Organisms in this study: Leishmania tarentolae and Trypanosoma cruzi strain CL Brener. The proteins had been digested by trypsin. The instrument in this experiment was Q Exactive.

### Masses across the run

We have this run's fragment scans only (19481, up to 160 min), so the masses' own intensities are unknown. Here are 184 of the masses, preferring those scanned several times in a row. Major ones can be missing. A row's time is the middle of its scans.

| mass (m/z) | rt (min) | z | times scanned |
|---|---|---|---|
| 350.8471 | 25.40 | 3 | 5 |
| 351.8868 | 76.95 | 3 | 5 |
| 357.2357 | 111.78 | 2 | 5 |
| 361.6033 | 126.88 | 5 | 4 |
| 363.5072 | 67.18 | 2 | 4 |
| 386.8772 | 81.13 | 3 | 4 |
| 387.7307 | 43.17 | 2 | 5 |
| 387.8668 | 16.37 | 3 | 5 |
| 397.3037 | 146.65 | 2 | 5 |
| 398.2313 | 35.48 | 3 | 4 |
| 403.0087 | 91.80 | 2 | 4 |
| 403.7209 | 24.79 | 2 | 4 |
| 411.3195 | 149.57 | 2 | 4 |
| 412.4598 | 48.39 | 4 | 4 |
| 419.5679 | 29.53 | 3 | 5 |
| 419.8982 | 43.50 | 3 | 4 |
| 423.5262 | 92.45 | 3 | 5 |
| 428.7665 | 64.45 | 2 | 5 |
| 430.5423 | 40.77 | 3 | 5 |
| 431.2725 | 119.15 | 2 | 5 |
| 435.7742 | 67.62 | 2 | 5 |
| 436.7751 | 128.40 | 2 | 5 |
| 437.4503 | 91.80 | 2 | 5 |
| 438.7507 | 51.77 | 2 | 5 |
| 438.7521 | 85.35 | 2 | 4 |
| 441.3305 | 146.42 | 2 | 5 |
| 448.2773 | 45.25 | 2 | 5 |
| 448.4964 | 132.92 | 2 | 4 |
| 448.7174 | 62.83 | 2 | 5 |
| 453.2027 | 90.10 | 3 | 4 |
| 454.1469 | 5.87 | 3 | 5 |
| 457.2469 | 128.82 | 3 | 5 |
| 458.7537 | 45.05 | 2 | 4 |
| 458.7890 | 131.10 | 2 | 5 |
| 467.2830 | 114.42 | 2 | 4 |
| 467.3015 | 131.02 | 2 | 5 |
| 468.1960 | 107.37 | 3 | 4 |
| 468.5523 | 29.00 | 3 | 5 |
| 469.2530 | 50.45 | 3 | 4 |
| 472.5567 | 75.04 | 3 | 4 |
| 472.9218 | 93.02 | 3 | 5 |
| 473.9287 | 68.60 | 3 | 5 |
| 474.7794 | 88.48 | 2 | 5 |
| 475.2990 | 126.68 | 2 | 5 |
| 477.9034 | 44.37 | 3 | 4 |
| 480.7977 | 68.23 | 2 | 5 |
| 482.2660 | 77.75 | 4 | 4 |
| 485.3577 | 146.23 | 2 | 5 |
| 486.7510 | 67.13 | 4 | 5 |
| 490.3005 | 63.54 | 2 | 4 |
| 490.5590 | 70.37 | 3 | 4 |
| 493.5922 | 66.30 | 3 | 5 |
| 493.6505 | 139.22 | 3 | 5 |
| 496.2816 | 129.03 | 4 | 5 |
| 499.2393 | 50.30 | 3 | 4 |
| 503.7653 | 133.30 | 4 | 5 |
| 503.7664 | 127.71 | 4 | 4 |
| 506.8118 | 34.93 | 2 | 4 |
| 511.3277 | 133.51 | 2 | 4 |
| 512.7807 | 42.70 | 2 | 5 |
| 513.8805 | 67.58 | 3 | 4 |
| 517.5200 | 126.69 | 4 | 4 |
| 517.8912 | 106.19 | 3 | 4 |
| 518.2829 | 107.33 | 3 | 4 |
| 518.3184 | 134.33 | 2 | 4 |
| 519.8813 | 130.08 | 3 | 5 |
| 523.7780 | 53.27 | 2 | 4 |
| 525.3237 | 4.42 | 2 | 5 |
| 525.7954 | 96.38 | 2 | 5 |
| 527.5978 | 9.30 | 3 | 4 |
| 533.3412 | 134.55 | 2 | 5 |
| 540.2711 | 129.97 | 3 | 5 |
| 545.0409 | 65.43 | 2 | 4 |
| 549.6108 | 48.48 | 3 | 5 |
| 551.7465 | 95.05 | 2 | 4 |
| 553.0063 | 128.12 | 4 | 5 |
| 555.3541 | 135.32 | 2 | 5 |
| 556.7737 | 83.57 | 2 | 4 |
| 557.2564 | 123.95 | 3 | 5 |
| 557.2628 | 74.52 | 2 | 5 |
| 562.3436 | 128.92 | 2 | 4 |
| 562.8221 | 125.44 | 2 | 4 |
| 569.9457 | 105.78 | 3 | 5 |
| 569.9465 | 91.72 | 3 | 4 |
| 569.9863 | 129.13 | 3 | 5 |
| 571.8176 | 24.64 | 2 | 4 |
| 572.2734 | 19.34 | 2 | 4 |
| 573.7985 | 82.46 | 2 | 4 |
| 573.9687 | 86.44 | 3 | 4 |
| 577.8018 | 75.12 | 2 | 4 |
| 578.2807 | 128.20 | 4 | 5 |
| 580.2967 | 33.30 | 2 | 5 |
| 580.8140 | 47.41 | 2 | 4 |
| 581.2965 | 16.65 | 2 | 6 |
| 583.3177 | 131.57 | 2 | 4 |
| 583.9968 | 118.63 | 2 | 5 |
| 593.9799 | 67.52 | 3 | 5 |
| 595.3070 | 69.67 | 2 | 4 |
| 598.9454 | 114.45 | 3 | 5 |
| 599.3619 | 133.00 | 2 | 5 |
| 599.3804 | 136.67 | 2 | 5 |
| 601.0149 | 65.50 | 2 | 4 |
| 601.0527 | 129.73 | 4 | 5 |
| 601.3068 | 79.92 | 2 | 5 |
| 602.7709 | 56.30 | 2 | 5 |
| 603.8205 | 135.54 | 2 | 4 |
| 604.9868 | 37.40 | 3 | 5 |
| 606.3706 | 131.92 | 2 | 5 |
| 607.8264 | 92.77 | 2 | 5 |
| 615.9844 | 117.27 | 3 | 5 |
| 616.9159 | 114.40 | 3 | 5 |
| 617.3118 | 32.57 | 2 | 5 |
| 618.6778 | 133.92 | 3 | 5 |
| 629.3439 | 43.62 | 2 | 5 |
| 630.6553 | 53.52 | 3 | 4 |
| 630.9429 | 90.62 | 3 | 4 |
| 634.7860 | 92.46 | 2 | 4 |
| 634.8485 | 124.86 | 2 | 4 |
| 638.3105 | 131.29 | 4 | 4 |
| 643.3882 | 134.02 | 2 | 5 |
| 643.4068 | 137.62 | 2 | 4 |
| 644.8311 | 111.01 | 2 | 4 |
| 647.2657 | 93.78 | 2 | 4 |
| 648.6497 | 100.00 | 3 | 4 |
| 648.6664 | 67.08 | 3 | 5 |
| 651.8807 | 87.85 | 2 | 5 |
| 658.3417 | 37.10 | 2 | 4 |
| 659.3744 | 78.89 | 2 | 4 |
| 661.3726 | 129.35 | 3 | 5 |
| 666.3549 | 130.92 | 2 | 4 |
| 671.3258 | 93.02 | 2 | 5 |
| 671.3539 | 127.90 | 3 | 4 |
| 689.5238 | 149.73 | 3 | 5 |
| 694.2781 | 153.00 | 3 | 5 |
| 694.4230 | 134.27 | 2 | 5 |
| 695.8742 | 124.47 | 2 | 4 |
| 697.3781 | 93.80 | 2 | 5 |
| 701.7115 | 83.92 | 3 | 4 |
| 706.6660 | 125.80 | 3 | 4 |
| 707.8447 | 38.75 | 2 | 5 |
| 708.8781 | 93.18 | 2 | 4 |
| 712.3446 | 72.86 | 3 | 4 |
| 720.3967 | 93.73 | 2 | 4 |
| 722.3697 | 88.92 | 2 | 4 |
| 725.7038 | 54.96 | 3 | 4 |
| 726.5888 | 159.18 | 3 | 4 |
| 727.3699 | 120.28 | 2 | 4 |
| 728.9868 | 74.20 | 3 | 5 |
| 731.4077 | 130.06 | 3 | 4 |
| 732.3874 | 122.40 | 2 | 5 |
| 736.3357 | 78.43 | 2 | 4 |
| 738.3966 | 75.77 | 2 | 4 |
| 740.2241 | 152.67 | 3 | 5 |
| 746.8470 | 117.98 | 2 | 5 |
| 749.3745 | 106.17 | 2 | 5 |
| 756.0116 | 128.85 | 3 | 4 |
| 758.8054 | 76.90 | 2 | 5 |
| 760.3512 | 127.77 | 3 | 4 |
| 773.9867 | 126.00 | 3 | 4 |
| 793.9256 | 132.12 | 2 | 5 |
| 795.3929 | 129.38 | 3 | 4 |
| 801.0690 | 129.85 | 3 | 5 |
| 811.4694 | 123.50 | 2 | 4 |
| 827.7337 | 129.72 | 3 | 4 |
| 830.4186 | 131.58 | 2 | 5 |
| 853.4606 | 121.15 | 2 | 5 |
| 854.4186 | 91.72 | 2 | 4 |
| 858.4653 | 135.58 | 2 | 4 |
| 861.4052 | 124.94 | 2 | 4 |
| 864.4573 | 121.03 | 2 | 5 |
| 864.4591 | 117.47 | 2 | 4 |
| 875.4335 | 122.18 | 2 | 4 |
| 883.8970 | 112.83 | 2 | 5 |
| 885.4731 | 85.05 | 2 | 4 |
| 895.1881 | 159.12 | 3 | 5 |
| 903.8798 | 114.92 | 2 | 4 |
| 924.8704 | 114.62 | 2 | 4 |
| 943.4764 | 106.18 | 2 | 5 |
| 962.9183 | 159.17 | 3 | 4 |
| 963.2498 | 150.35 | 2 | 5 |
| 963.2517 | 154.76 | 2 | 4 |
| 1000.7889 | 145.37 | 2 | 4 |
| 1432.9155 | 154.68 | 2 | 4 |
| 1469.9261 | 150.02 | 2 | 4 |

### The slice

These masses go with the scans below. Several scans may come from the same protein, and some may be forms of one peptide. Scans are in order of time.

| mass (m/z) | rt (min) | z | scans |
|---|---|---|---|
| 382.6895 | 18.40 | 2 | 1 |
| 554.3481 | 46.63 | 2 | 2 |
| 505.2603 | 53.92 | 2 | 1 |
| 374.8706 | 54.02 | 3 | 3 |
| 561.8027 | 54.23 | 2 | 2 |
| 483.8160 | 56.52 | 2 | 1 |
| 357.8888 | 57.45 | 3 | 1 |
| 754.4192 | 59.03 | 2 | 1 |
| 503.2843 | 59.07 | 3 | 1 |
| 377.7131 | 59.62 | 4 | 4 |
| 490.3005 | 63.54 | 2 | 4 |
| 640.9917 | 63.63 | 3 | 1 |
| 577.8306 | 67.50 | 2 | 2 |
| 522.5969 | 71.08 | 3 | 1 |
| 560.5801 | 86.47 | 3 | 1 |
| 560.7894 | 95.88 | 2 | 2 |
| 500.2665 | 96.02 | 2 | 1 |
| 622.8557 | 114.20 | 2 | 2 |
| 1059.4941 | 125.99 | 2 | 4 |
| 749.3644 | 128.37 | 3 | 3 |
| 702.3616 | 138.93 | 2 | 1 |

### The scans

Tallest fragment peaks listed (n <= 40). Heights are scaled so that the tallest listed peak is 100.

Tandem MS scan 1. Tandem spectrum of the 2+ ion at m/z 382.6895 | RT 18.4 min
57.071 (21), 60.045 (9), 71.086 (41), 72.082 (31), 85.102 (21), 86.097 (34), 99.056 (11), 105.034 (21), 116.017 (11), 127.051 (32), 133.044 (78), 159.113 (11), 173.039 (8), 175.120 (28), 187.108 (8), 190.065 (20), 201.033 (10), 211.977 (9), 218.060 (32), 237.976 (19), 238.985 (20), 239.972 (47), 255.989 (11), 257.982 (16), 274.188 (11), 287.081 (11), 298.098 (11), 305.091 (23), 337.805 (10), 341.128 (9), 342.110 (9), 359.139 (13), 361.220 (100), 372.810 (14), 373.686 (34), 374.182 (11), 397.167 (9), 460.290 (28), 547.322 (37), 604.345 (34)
Best hit: C[+57.0215]GSVSVR (near certain, 99%)
Identified fragments: 361.220 [y3], 133.044 [a1], 547.322 [y5], 373.686 [parent-H2O 2+], 604.345 [y6], 218.060 [b2], 72.082 [Imm-V], 460.290 [y4], 175.120 [y1], 305.091 [b3], 190.065 [a2], 274.188 [y2], 287.081 [b3-H2O], 159.113 [internal-SV-CO], 60.045 [Imm-S], 187.108 [internal-SV]

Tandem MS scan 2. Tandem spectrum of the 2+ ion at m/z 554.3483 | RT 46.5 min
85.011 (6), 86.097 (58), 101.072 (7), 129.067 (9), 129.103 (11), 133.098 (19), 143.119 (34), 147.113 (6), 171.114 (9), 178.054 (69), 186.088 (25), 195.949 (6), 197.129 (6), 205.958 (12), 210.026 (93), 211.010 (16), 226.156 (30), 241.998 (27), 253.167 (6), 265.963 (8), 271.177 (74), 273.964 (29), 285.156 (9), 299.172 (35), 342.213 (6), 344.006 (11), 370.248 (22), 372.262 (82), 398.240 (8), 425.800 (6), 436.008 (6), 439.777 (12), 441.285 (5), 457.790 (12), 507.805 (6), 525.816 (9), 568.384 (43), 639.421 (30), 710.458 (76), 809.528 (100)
Best hit: GAGIVAAPVPKK (near certain, 99%)
Identified fragments: 809.528 [y8], 372.262 [y3], 710.458 [y7], 271.177 [a4], 86.097 [Imm-L/I], 568.384 [y5], 299.172 [b4], 143.119 [internal-GI-CO], 639.421 [y6], 226.156 [internal-PK], 186.088 [b3], 370.248 [a5], 129.103 [y1-H2O], 171.114 [internal-GI], 129.067 [b2], 398.240 [b5], 101.072 [a2], 197.129 [internal-PV], 147.113 [y1]

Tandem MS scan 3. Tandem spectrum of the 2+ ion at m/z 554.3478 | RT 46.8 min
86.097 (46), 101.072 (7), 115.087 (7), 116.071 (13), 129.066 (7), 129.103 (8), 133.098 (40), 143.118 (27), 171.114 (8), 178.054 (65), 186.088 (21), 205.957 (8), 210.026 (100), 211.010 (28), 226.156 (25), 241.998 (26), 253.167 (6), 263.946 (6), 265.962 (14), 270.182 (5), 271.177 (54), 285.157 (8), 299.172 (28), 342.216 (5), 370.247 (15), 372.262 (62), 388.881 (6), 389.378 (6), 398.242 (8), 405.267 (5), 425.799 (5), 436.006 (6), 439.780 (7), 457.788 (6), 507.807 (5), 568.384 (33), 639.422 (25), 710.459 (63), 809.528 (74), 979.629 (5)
The same precursor as scan 2 and at about the same time. Shared peaks include that scan's b3, b4, b5, y3, y5, y6, y7 and y8.
Best hit: GAGIVAAPVPKK (near certain, 99%)
Identified fragments: 809.528 [y8], 710.459 [y7], 372.262 [y3], 271.177 [a4], 86.097 [Imm-L/I], 568.384 [y5], 299.172 [b4], 143.118 [internal-GI-CO], 226.156 [internal-PK], 639.422 [y6], 186.088 [b3], 370.247 [a5], 171.114 [internal-GI], 398.242 [b5], 129.103 [y1-H2O], 129.066 [b2], 101.072 [a2], 270.182 [internal-GIV], 979.629 [y10], 405.267 [y8 2+]

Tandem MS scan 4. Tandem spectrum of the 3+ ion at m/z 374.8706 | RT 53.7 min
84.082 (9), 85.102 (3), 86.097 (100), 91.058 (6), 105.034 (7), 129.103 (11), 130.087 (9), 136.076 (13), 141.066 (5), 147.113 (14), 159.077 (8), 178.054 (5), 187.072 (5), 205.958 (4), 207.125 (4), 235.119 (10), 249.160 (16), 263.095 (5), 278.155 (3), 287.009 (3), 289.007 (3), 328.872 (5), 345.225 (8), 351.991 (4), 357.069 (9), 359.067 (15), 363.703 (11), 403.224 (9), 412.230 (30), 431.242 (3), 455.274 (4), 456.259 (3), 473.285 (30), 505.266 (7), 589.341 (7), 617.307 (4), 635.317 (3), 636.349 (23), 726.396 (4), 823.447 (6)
Best hit: IGEPHTIPMK (near certain, 99%)
Identified fragments: 86.097 [Imm-L/I], 412.230 [y7 2+], 147.113 [y1], 363.703 [y6 2+], 129.103 [y1-H2O], 235.119 [internal-PH], 84.082 [Imm-K-NH3], 403.224 [y7-H2O 2+], 130.087 [y1-NH3], 159.077 [internal-GE-CO], 505.266 [y9 2+], 589.341 [y5], 823.447 [y7], 187.072 [internal-GE], 726.396 [y6], 617.307 [b6-H2O], 207.125 [internal-PH-CO], 635.317 [b6], 278.155 [y2]

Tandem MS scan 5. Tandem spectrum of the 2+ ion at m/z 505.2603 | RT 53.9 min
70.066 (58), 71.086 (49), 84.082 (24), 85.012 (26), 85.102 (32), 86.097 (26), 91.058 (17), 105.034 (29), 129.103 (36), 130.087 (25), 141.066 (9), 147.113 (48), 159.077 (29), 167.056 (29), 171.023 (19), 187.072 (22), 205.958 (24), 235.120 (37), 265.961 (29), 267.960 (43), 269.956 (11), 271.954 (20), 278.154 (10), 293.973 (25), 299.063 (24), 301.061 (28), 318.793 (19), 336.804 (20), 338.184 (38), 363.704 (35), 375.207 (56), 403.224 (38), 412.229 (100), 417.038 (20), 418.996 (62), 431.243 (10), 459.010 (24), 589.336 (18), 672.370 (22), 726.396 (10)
Relative to scan 4, the neutral mass is about 113.08 Da lighter. Shared peaks include scan 4's y1, y2, y5, y6, y6 2+ and y7 2+.
Best hit: GEPHTIPMK (near certain, 99%)
Identified fragments: 412.229 [y7 2+], 70.066 [Imm-P], 375.207 [y3], 147.113 [y1], 403.224 [y7-H2O 2+], 129.103 [y1-H2O], 363.704 [y6 2+], 159.077 [a2], 86.097 [Imm-L/I], 130.087 [y1-NH3], 84.082 [Imm-K-NH3], 187.072 [b2], 589.336 [y5], 726.396 [y6], 278.154 [y2]

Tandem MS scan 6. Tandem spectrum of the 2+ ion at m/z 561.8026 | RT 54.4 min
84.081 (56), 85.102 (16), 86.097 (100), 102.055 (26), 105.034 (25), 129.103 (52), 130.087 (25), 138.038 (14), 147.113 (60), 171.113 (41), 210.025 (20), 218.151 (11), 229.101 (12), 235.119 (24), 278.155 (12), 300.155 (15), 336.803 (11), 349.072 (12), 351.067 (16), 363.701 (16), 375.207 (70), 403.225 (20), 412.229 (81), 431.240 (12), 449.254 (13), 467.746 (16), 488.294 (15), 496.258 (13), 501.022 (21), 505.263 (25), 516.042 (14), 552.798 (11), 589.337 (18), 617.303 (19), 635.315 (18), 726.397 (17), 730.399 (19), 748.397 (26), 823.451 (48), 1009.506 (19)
The same neutral mass as scan 4, at another charge. Recurring here: that scan's y1, y2, y5, y6, y6 2+, y7, y7 2+ and y9 2+.
Best hit: IGEPHTIPMK (near certain, 99%)
Identified fragments: 86.097 [Imm-L/I], 412.229 [y7 2+], 375.207 [y3], 147.113 [y1], 84.081 [Imm-K-NH3], 129.103 [y1-H2O], 823.451 [y7], 171.113 [b2], 102.055 [Imm-E], 748.397 [b7], 505.263 [y9 2+], 130.087 [y1-NH3], 235.119 [internal-PH], 403.225 [y7-H2O 2+], 617.303 [b6-H2O], 730.399 [b7-H2O], 1009.506 [y9], 635.315 [b6], 589.337 [y5], 726.397 [y6], 363.701 [y6 2+], 467.746 [y8-H2O 2+], 488.294 [y4], 300.155 [b3], 449.254 [internal-PHTI], 496.258 [y9-H2O 2+], 229.101 [internal-PM], 278.155 [y2], 552.798 [parent-H2O 2+]

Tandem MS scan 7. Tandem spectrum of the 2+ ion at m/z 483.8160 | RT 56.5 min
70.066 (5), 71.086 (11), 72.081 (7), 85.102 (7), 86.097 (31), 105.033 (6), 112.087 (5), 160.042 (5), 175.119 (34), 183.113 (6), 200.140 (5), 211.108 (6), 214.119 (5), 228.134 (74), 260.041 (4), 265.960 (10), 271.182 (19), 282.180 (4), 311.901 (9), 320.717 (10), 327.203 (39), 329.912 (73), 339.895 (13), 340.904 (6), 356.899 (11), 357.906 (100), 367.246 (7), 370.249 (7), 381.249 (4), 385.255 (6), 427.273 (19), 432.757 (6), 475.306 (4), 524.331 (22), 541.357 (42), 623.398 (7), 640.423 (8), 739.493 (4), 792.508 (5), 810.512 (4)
Best hit: LNVVPIRR (near certain, 98%)
Identified fragments: 228.134 [b2], 541.357 [y4], 327.203 [b3], 175.119 [y1], 86.097 [Imm-L/I], 524.331 [y4-NH3], 427.273 [y7 2+], 271.182 [y4 2+], 320.717 [y5 2+], 640.423 [y5], 623.398 [y5-NH3], 370.249 [y6 2+], 367.246 [internal-PIR], 72.081 [Imm-V], 211.108 [b2-NH3], 70.066 [Imm-P], 112.087 [Imm-R-NH3], 214.119 [internal-NV], 792.508 [b7], 200.140 [a2], 475.306 [parent-NH3 2+], 739.493 [y6]

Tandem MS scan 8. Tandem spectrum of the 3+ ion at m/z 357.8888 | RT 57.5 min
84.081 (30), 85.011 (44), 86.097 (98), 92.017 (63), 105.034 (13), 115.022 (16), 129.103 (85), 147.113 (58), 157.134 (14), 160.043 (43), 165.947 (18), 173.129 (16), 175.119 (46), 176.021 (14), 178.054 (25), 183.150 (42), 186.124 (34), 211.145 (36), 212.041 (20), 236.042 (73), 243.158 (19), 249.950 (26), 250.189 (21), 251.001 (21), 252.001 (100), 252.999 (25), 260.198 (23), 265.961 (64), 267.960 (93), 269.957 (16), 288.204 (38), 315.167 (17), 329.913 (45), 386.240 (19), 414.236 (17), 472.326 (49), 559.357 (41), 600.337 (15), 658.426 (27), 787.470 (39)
Best hit: VGKEVSLAIR (near certain, 99%)
Identified fragments: 86.097 [Imm-L/I], 129.103 [a2], 472.326 [y4], 175.119 [y1], 559.357 [y5], 787.470 [y7], 288.204 [y2], 84.081 [Imm-K-NH3], 658.426 [y6], 386.240 [a4], 315.167 [internal-GKE], 414.236 [b4], 600.337 [b6]

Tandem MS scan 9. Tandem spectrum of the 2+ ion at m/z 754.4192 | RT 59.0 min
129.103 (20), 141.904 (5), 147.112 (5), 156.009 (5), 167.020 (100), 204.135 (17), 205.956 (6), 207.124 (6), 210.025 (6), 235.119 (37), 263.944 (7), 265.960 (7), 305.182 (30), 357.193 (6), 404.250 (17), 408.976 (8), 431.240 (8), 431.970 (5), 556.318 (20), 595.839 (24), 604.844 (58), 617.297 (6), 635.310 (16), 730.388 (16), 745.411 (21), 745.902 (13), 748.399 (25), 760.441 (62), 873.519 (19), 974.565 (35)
Against scan 6, the neutral mass is about 385.23 Da heavier. Recurring here: that scan's b6, b7 and y1. Shifted by that mass, divided by the ion's charge: scan 6's y3 to 760.441 (y7 here), y4 to 873.519 (y8 here), y5 to 974.565 (y9 here), y6 2+ to 556.318 (y10 2+ here), y7 2+ to 604.844 (y11 2+ here).
Best hit: IGEPHTIPMKVTGK (near certain, 99%)
Identified fragments: 760.441 [y7], 604.844 [y11 2+], 235.119 [internal-PH], 974.565 [y9], 305.182 [y3], 748.399 [b7], 595.839 [y11-H2O 2+], 745.411 [parent-H2O 2+], 129.103 [y1-H2O], 556.318 [y10 2+], 873.519 [y8], 404.250 [y4], 204.135 [y2], 635.310 [b6], 730.388 [b7-H2O], 745.902 [parent-NH3 2+], 617.297 [b6-H2O], 357.193 [internal-PMK], 207.124 [internal-PH-CO], 147.112 [y1]

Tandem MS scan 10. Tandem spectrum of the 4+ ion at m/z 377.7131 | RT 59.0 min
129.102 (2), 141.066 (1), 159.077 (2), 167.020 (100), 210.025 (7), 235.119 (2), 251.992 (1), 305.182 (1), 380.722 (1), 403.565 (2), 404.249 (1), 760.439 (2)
Same neutral mass as scan 9, at another charge and at about the same time. Recurring here: scan 9's y3, y4 and y7.
Best hit: IGEPHTIPMKVTGK (very likely, 90%)
Identified fragments: 129.102 [y1-H2O], 403.565 [y11 3+], 760.439 [y7], 404.249 [y4], 305.182 [y3], 380.722 [y7 2+]

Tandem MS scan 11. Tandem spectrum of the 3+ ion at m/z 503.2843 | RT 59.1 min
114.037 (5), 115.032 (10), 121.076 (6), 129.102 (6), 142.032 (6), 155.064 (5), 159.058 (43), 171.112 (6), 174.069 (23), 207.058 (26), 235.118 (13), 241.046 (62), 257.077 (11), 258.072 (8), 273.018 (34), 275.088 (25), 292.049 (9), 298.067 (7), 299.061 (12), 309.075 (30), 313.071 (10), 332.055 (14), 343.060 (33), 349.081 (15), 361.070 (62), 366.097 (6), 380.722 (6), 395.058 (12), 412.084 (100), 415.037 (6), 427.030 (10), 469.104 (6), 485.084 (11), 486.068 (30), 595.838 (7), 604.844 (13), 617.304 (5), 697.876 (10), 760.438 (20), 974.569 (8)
Same neutral mass as scan 9, at another charge and at about the same time. The peaks in common include scan 9's y7, y9 and y11 2+.
Best hit: IGEPHTIPMKVTGK (very likely, 90%)
Identified fragments: 760.438 [y7], 604.844 [y11 2+], 697.876 [y13 2+], 974.569 [y9], 595.838 [y11-H2O 2+], 129.102 [y1-H2O], 171.112 [b2], 380.722 [y7 2+], 617.304 [b6-H2O]

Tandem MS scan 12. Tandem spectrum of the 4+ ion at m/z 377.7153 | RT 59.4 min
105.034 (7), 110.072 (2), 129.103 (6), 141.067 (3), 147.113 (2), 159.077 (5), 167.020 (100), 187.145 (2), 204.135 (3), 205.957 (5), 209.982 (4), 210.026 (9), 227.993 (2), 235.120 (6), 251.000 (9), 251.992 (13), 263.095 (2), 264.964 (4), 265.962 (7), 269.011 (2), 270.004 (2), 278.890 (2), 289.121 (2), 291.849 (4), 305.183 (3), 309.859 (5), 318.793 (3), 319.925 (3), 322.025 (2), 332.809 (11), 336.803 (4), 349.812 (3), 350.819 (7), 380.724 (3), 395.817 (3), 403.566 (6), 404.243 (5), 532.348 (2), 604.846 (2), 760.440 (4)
Same neutral mass as scan 11, at another charge and at about the same time. The peaks in common include scan 11's y7, y7 2+ and y11 2+.
Best hit: IGEPHTIPMKVTGK (very likely, 90%)
Identified fragments: 403.566 [y11 3+], 129.103 [y1-H2O], 404.243 [y4], 760.440 [y7], 291.849 [y8 3+], 305.183 [y3], 380.724 [y7 2+], 204.135 [y2], 110.072 [Imm-H], 604.846 [y11 2+], 532.348 [y5], 147.113 [y1]

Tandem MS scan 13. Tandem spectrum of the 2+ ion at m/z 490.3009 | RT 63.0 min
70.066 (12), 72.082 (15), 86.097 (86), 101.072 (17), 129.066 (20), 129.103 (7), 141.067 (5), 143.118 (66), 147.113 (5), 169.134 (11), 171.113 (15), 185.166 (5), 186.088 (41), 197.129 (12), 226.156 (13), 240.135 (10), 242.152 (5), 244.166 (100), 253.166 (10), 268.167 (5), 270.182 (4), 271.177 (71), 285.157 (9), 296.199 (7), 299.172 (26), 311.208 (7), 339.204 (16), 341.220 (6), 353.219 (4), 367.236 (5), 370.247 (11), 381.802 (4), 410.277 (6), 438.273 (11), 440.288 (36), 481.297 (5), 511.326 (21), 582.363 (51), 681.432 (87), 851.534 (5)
Compared with scan 3, this peptide measures about 128.09 Da lighter. The peaks in common include that scan's b2, b3 and b4. Shifted by that mass: that scan's y3 to 244.166 (y2 here), y5 to 440.288 (y4 here), y6 to 511.326 (y5 here), y7 to 582.363 (y6 here), y8 to 681.432 (y7 here).
Best hit: GAGIVAAPVPK (near certain, 99%)
Identified fragments: 244.166 [y2], 681.432 [y7], 86.097 [Imm-L/I], 271.177 [a4], 143.118 [internal-GI-CO], 582.363 [y6], 186.088 [b3], 440.288 [y4], 299.172 [b4], 511.326 [y5], 129.066 [b2], 101.072 [a2], 339.204 [internal-VAAP], 171.113 [internal-GI], 72.082 [Imm-V], 226.156 [y2-H2O], 197.129 [internal-PV], 70.066 [Imm-P], 169.134 [internal-PV-CO], 240.135 [internal-AAP], 129.103 [y1-H2O], 341.220 [y7 2+], 147.113 [y1], 481.297 [parent-H2O 2+], 242.152 [internal-AGI], 851.534 [y9], 268.167 [internal-APV], 270.182 [internal-GIV]

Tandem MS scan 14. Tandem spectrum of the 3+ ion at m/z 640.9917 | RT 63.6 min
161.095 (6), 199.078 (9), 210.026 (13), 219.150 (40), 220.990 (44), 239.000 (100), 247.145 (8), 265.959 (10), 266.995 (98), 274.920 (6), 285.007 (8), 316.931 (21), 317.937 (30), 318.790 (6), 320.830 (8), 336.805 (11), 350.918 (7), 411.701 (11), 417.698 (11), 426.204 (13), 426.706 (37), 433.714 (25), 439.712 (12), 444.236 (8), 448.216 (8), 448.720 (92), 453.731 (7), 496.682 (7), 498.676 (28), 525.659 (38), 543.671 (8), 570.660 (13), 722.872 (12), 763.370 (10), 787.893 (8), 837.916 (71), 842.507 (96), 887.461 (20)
Best hit: FVTETYRHPGETLQSR (toss-up, 60%)
Identified fragments: 837.916 [y14 2+], 219.150 [a2], 887.461 [y8], 722.872 [y12 2+], 444.236 [y8 2+], 247.145 [b2]

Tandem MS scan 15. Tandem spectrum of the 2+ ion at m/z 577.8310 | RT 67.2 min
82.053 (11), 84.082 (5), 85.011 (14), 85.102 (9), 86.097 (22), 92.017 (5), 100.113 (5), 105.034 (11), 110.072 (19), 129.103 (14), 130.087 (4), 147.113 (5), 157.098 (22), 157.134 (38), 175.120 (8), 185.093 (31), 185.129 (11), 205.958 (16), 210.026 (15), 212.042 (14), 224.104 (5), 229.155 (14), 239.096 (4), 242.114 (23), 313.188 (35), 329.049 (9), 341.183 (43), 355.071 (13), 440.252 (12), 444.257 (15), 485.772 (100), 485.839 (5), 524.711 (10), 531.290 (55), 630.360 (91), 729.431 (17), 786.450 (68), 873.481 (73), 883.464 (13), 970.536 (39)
Best hit: ALPSGVVSPTAR (near certain, 99%)
Identified fragments: 485.772 [y10 2+], 630.360 [y6], 873.481 [y9], 786.450 [y8], 531.290 [y5], 341.183 [internal-PSGV], 970.536 [y10], 157.134 [a2], 185.093 [internal-PS], 242.114 [internal-PSG], 86.097 [Imm-L/I], 157.098 [internal-GV], 729.431 [y7], 444.257 [y4], 129.103 [internal-GV-CO], 440.252 [internal-PSGVV], 185.129 [b2], 175.120 [y1], 224.104 [internal-PSG-H2O]

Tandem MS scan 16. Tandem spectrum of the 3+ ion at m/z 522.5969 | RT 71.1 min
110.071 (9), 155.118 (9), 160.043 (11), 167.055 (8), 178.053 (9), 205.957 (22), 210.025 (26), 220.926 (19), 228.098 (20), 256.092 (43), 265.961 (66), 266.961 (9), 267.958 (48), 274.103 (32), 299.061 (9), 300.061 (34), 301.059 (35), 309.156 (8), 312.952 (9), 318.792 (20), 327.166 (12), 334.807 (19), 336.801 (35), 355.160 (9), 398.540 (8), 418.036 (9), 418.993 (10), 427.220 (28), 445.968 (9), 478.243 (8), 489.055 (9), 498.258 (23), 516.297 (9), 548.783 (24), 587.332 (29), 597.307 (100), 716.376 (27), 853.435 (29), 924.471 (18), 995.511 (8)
Best hit: DGTVPTAAHEAPLMR (near certain, 99%)
Identified fragments: 597.307 [y11 2+], 256.092 [b3-H2O], 274.103 [b3], 853.435 [y7], 587.332 [y5], 427.220 [y7 2+], 716.376 [y6], 548.783 [y10 2+], 498.258 [y9 2+], 924.471 [y8], 516.297 [y4], 110.071 [Imm-H], 355.160 [b4-H2O], 478.243 [internal-PTAAH], 995.511 [y9]

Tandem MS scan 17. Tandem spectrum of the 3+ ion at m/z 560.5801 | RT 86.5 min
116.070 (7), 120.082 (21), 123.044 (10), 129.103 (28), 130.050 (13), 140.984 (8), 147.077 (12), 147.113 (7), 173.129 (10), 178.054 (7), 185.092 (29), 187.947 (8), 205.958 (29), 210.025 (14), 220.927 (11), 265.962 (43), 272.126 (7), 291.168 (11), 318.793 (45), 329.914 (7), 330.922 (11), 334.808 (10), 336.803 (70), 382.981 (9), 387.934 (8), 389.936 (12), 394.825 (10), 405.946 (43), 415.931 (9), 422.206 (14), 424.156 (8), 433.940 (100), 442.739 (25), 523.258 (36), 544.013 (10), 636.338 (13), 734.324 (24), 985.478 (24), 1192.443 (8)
Best hit: DPTDEHSDFLTMGSK (near certain, 99%)
Identified fragments: 523.258 [y5], 185.092 [a2], 129.103 [y1-H2O], 985.478 [y9], 734.324 [y13 2+], 120.082 [Imm-F], 422.206 [y4], 636.338 [y6], 291.168 [y3], 147.113 [y1]

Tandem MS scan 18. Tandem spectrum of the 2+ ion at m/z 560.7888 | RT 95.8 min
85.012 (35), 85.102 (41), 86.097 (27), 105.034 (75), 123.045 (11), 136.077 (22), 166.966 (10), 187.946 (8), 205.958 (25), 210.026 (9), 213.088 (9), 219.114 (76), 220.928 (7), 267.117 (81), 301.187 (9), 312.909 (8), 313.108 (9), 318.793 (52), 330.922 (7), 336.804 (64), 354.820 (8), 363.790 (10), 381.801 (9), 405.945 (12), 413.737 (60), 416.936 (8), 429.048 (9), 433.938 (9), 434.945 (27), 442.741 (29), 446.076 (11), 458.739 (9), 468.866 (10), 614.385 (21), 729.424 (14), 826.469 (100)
Best hit: YMPDISIGPK (very likely, 90%)
Identified fragments: 826.469 [y8], 267.117 [a2], 413.737 [y8 2+], 86.097 [Imm-L/I], 136.077 [Imm-Y], 614.385 [y6], 301.187 [y3]

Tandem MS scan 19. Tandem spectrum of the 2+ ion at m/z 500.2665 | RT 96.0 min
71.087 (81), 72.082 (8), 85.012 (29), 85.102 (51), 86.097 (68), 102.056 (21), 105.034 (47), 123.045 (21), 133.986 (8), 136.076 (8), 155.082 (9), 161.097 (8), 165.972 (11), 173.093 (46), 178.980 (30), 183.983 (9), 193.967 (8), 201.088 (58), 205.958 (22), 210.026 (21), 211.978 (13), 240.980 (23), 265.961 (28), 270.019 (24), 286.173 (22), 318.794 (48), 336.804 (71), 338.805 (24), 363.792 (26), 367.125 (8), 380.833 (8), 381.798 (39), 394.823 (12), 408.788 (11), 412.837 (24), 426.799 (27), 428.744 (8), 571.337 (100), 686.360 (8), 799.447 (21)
Best hit: AEIDPIWR (toss-up, 55%)
Identified fragments: 571.337 [y4], 86.097 [Imm-L/I], 201.088 [b2], 173.093 [a2], 286.173 [y4 2+], 102.056 [Imm-E], 799.447 [y6], 686.360 [y5]

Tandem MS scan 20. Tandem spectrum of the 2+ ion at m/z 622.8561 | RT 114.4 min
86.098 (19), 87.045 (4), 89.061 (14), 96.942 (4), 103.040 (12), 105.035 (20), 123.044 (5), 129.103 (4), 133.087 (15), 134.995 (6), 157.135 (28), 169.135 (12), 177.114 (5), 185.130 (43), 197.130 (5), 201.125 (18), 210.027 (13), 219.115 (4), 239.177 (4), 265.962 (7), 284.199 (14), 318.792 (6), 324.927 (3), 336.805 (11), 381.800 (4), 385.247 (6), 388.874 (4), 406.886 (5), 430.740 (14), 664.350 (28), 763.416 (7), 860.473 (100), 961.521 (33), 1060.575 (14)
Best hit: ALVTPVSLMSAR (very likely, 90%)
Identified fragments: 860.473 [y8], 185.130 [b2], 961.521 [y9], 157.135 [a2], 664.350 [y6], 86.098 [Imm-L/I], 201.125 [internal-VT], 430.740 [y8 2+], 284.199 [b3], 169.135 [internal-PV-CO], 763.416 [y7], 385.247 [b4], 197.130 [internal-PV]

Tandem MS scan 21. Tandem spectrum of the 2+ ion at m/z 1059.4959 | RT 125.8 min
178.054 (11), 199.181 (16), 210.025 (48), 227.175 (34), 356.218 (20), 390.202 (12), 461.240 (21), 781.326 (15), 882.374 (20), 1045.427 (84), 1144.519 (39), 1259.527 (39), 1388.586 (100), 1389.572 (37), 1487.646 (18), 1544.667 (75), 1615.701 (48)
Best hit: ILEFAGVEDVYTSSC[+57.0215]GNTR (near certain, 99%)
Identified fragments: 1388.586 [y12], 1045.427 [y9], 1544.667 [y14], 1615.701 [y15], 1259.527 [y11], 1144.519 [y10], 227.175 [b2], 461.240 [internal-LEFA], 882.374 [y8], 356.218 [b3], 1487.646 [y13], 199.181 [a2], 781.326 [y7], 390.202 [internal-LEF]

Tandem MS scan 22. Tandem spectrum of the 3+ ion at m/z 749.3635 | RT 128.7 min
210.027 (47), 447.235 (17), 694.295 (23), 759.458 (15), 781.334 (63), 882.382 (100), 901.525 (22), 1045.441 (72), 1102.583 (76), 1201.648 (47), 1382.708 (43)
Relative to scan 21, this peptide measures about 128.09 Da heavier. Shared peaks include scan 21's y7, y8 and y9.
Best hit: KILEFAGVEDVYTSSC[+57.0215]GNTR (very likely, 90%)
Identified fragments: 882.382 [y8], 1102.583 [b10], 1045.441 [y9], 781.334 [y7], 1201.648 [b11], 694.295 [y6], 447.235 [y4], 759.458 [b7]

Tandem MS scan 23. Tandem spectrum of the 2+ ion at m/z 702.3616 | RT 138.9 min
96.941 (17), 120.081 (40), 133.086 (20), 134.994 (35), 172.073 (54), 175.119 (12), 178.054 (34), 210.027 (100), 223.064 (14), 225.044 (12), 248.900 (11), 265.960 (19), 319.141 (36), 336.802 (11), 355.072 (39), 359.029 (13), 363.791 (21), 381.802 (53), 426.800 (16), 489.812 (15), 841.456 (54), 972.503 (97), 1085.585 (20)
Best hit: GNFIMATFYALR (very likely, 90%)
Identified fragments: 972.503 [y8], 841.456 [y7], 172.073 [b2], 120.081 [Imm-F], 319.141 [b3], 1085.585 [y9], 175.119 [y1]

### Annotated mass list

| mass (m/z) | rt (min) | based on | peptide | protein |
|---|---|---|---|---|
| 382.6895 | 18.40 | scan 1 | C[+57.0215]GSVSVR | Small ribosomal subunit protein uS5 (Q4DIZ9) |
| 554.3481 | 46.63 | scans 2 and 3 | GAGIVAAPVPKK | Small ribosomal subunit protein uS5 (Q4DIZ9) |
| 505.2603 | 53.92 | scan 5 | GEPHTIPMK | Small ribosomal subunit protein uS5 (Q4DIZ9) |
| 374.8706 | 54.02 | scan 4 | IGEPHTIPMK | Small ribosomal subunit protein uS5 (Q4DIZ9) |
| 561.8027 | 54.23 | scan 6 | IGEPHTIPMK | Small ribosomal subunit protein uS5 (Q4DIZ9) |
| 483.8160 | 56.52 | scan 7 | LNVVPIRR | Small ribosomal subunit protein uS5 (Q4DIZ9) |
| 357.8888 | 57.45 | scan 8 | VGKEVSLAIR | Small ribosomal subunit protein uS5 (Q4DIZ9) |
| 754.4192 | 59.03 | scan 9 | IGEPHTIPMKVTGK | Small ribosomal subunit protein uS5 (Q4DIZ9) |
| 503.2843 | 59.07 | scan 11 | IGEPHTIPMKVTGK | Small ribosomal subunit protein uS5 (Q4DIZ9) |
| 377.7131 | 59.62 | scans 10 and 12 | IGEPHTIPMKVTGK | Small ribosomal subunit protein uS5 (Q4DIZ9) |
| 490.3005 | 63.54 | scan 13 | GAGIVAAPVPK | Small ribosomal subunit protein uS5 (Q4DIZ9) |
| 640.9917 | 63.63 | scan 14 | FVTETYRHPGETLQSR (uncertain) | Uncharacterized protein (Q4D651), if the peptide is right |
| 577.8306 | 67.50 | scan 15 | ALPSGVVSPTAR | Uncharacterized protein (Q4D651) |
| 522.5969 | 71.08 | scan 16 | DGTVPTAAHEAPLMR | Uncharacterized protein (Q4D651) |
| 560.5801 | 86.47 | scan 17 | DPTDEHSDFLTMGSK | Small ribosomal subunit protein uS5 (Q4DIZ9) |
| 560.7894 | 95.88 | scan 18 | YMPDISIGPK | Uncharacterized protein (Q4D651) |
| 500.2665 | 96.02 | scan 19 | AEIDPIWR (uncertain) | Uncharacterized protein (Q4D651), if the peptide is right |
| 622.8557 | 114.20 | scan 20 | ALVTPVSLMSAR | Uncharacterized protein (Q4D651) |
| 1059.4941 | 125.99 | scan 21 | ILEFAGVEDVYTSSC[+57.0215]GNTR | Small ribosomal subunit protein uS5 (Q4DIZ9) |
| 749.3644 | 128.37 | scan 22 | KILEFAGVEDVYTSSC[+57.0215]GNTR | Small ribosomal subunit protein uS5 (Q4DIZ9) |
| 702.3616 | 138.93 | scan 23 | GNFIMATFYALR | Small ribosomal subunit protein uS5 (Q4DIZ9) |

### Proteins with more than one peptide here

- Scans 1, 2, 3, 4, 5, 6, 7, 8, 9, 10, 11, 12, 13, 17, 21, 22 and 23: 12 peptides of Small ribosomal subunit protein uS5 (Tc00.1047053503833.40, Q4DIZ9, Trypanosoma cruzi). These scans cover residues 124-133, 141-148, 155-175, 182-212, 215-226 and 245-259 of its 263 residues.
- Scans 15, 16, 18 and 20: 4 peptides of Uncharacterized protein (Tc00.1047053504881.40, Q4D651, Trypanosoma cruzi). These scans cover residues 91-112, 189-203 and 596-607 of its 678 residues. Scans 14 and 19 may belong here too.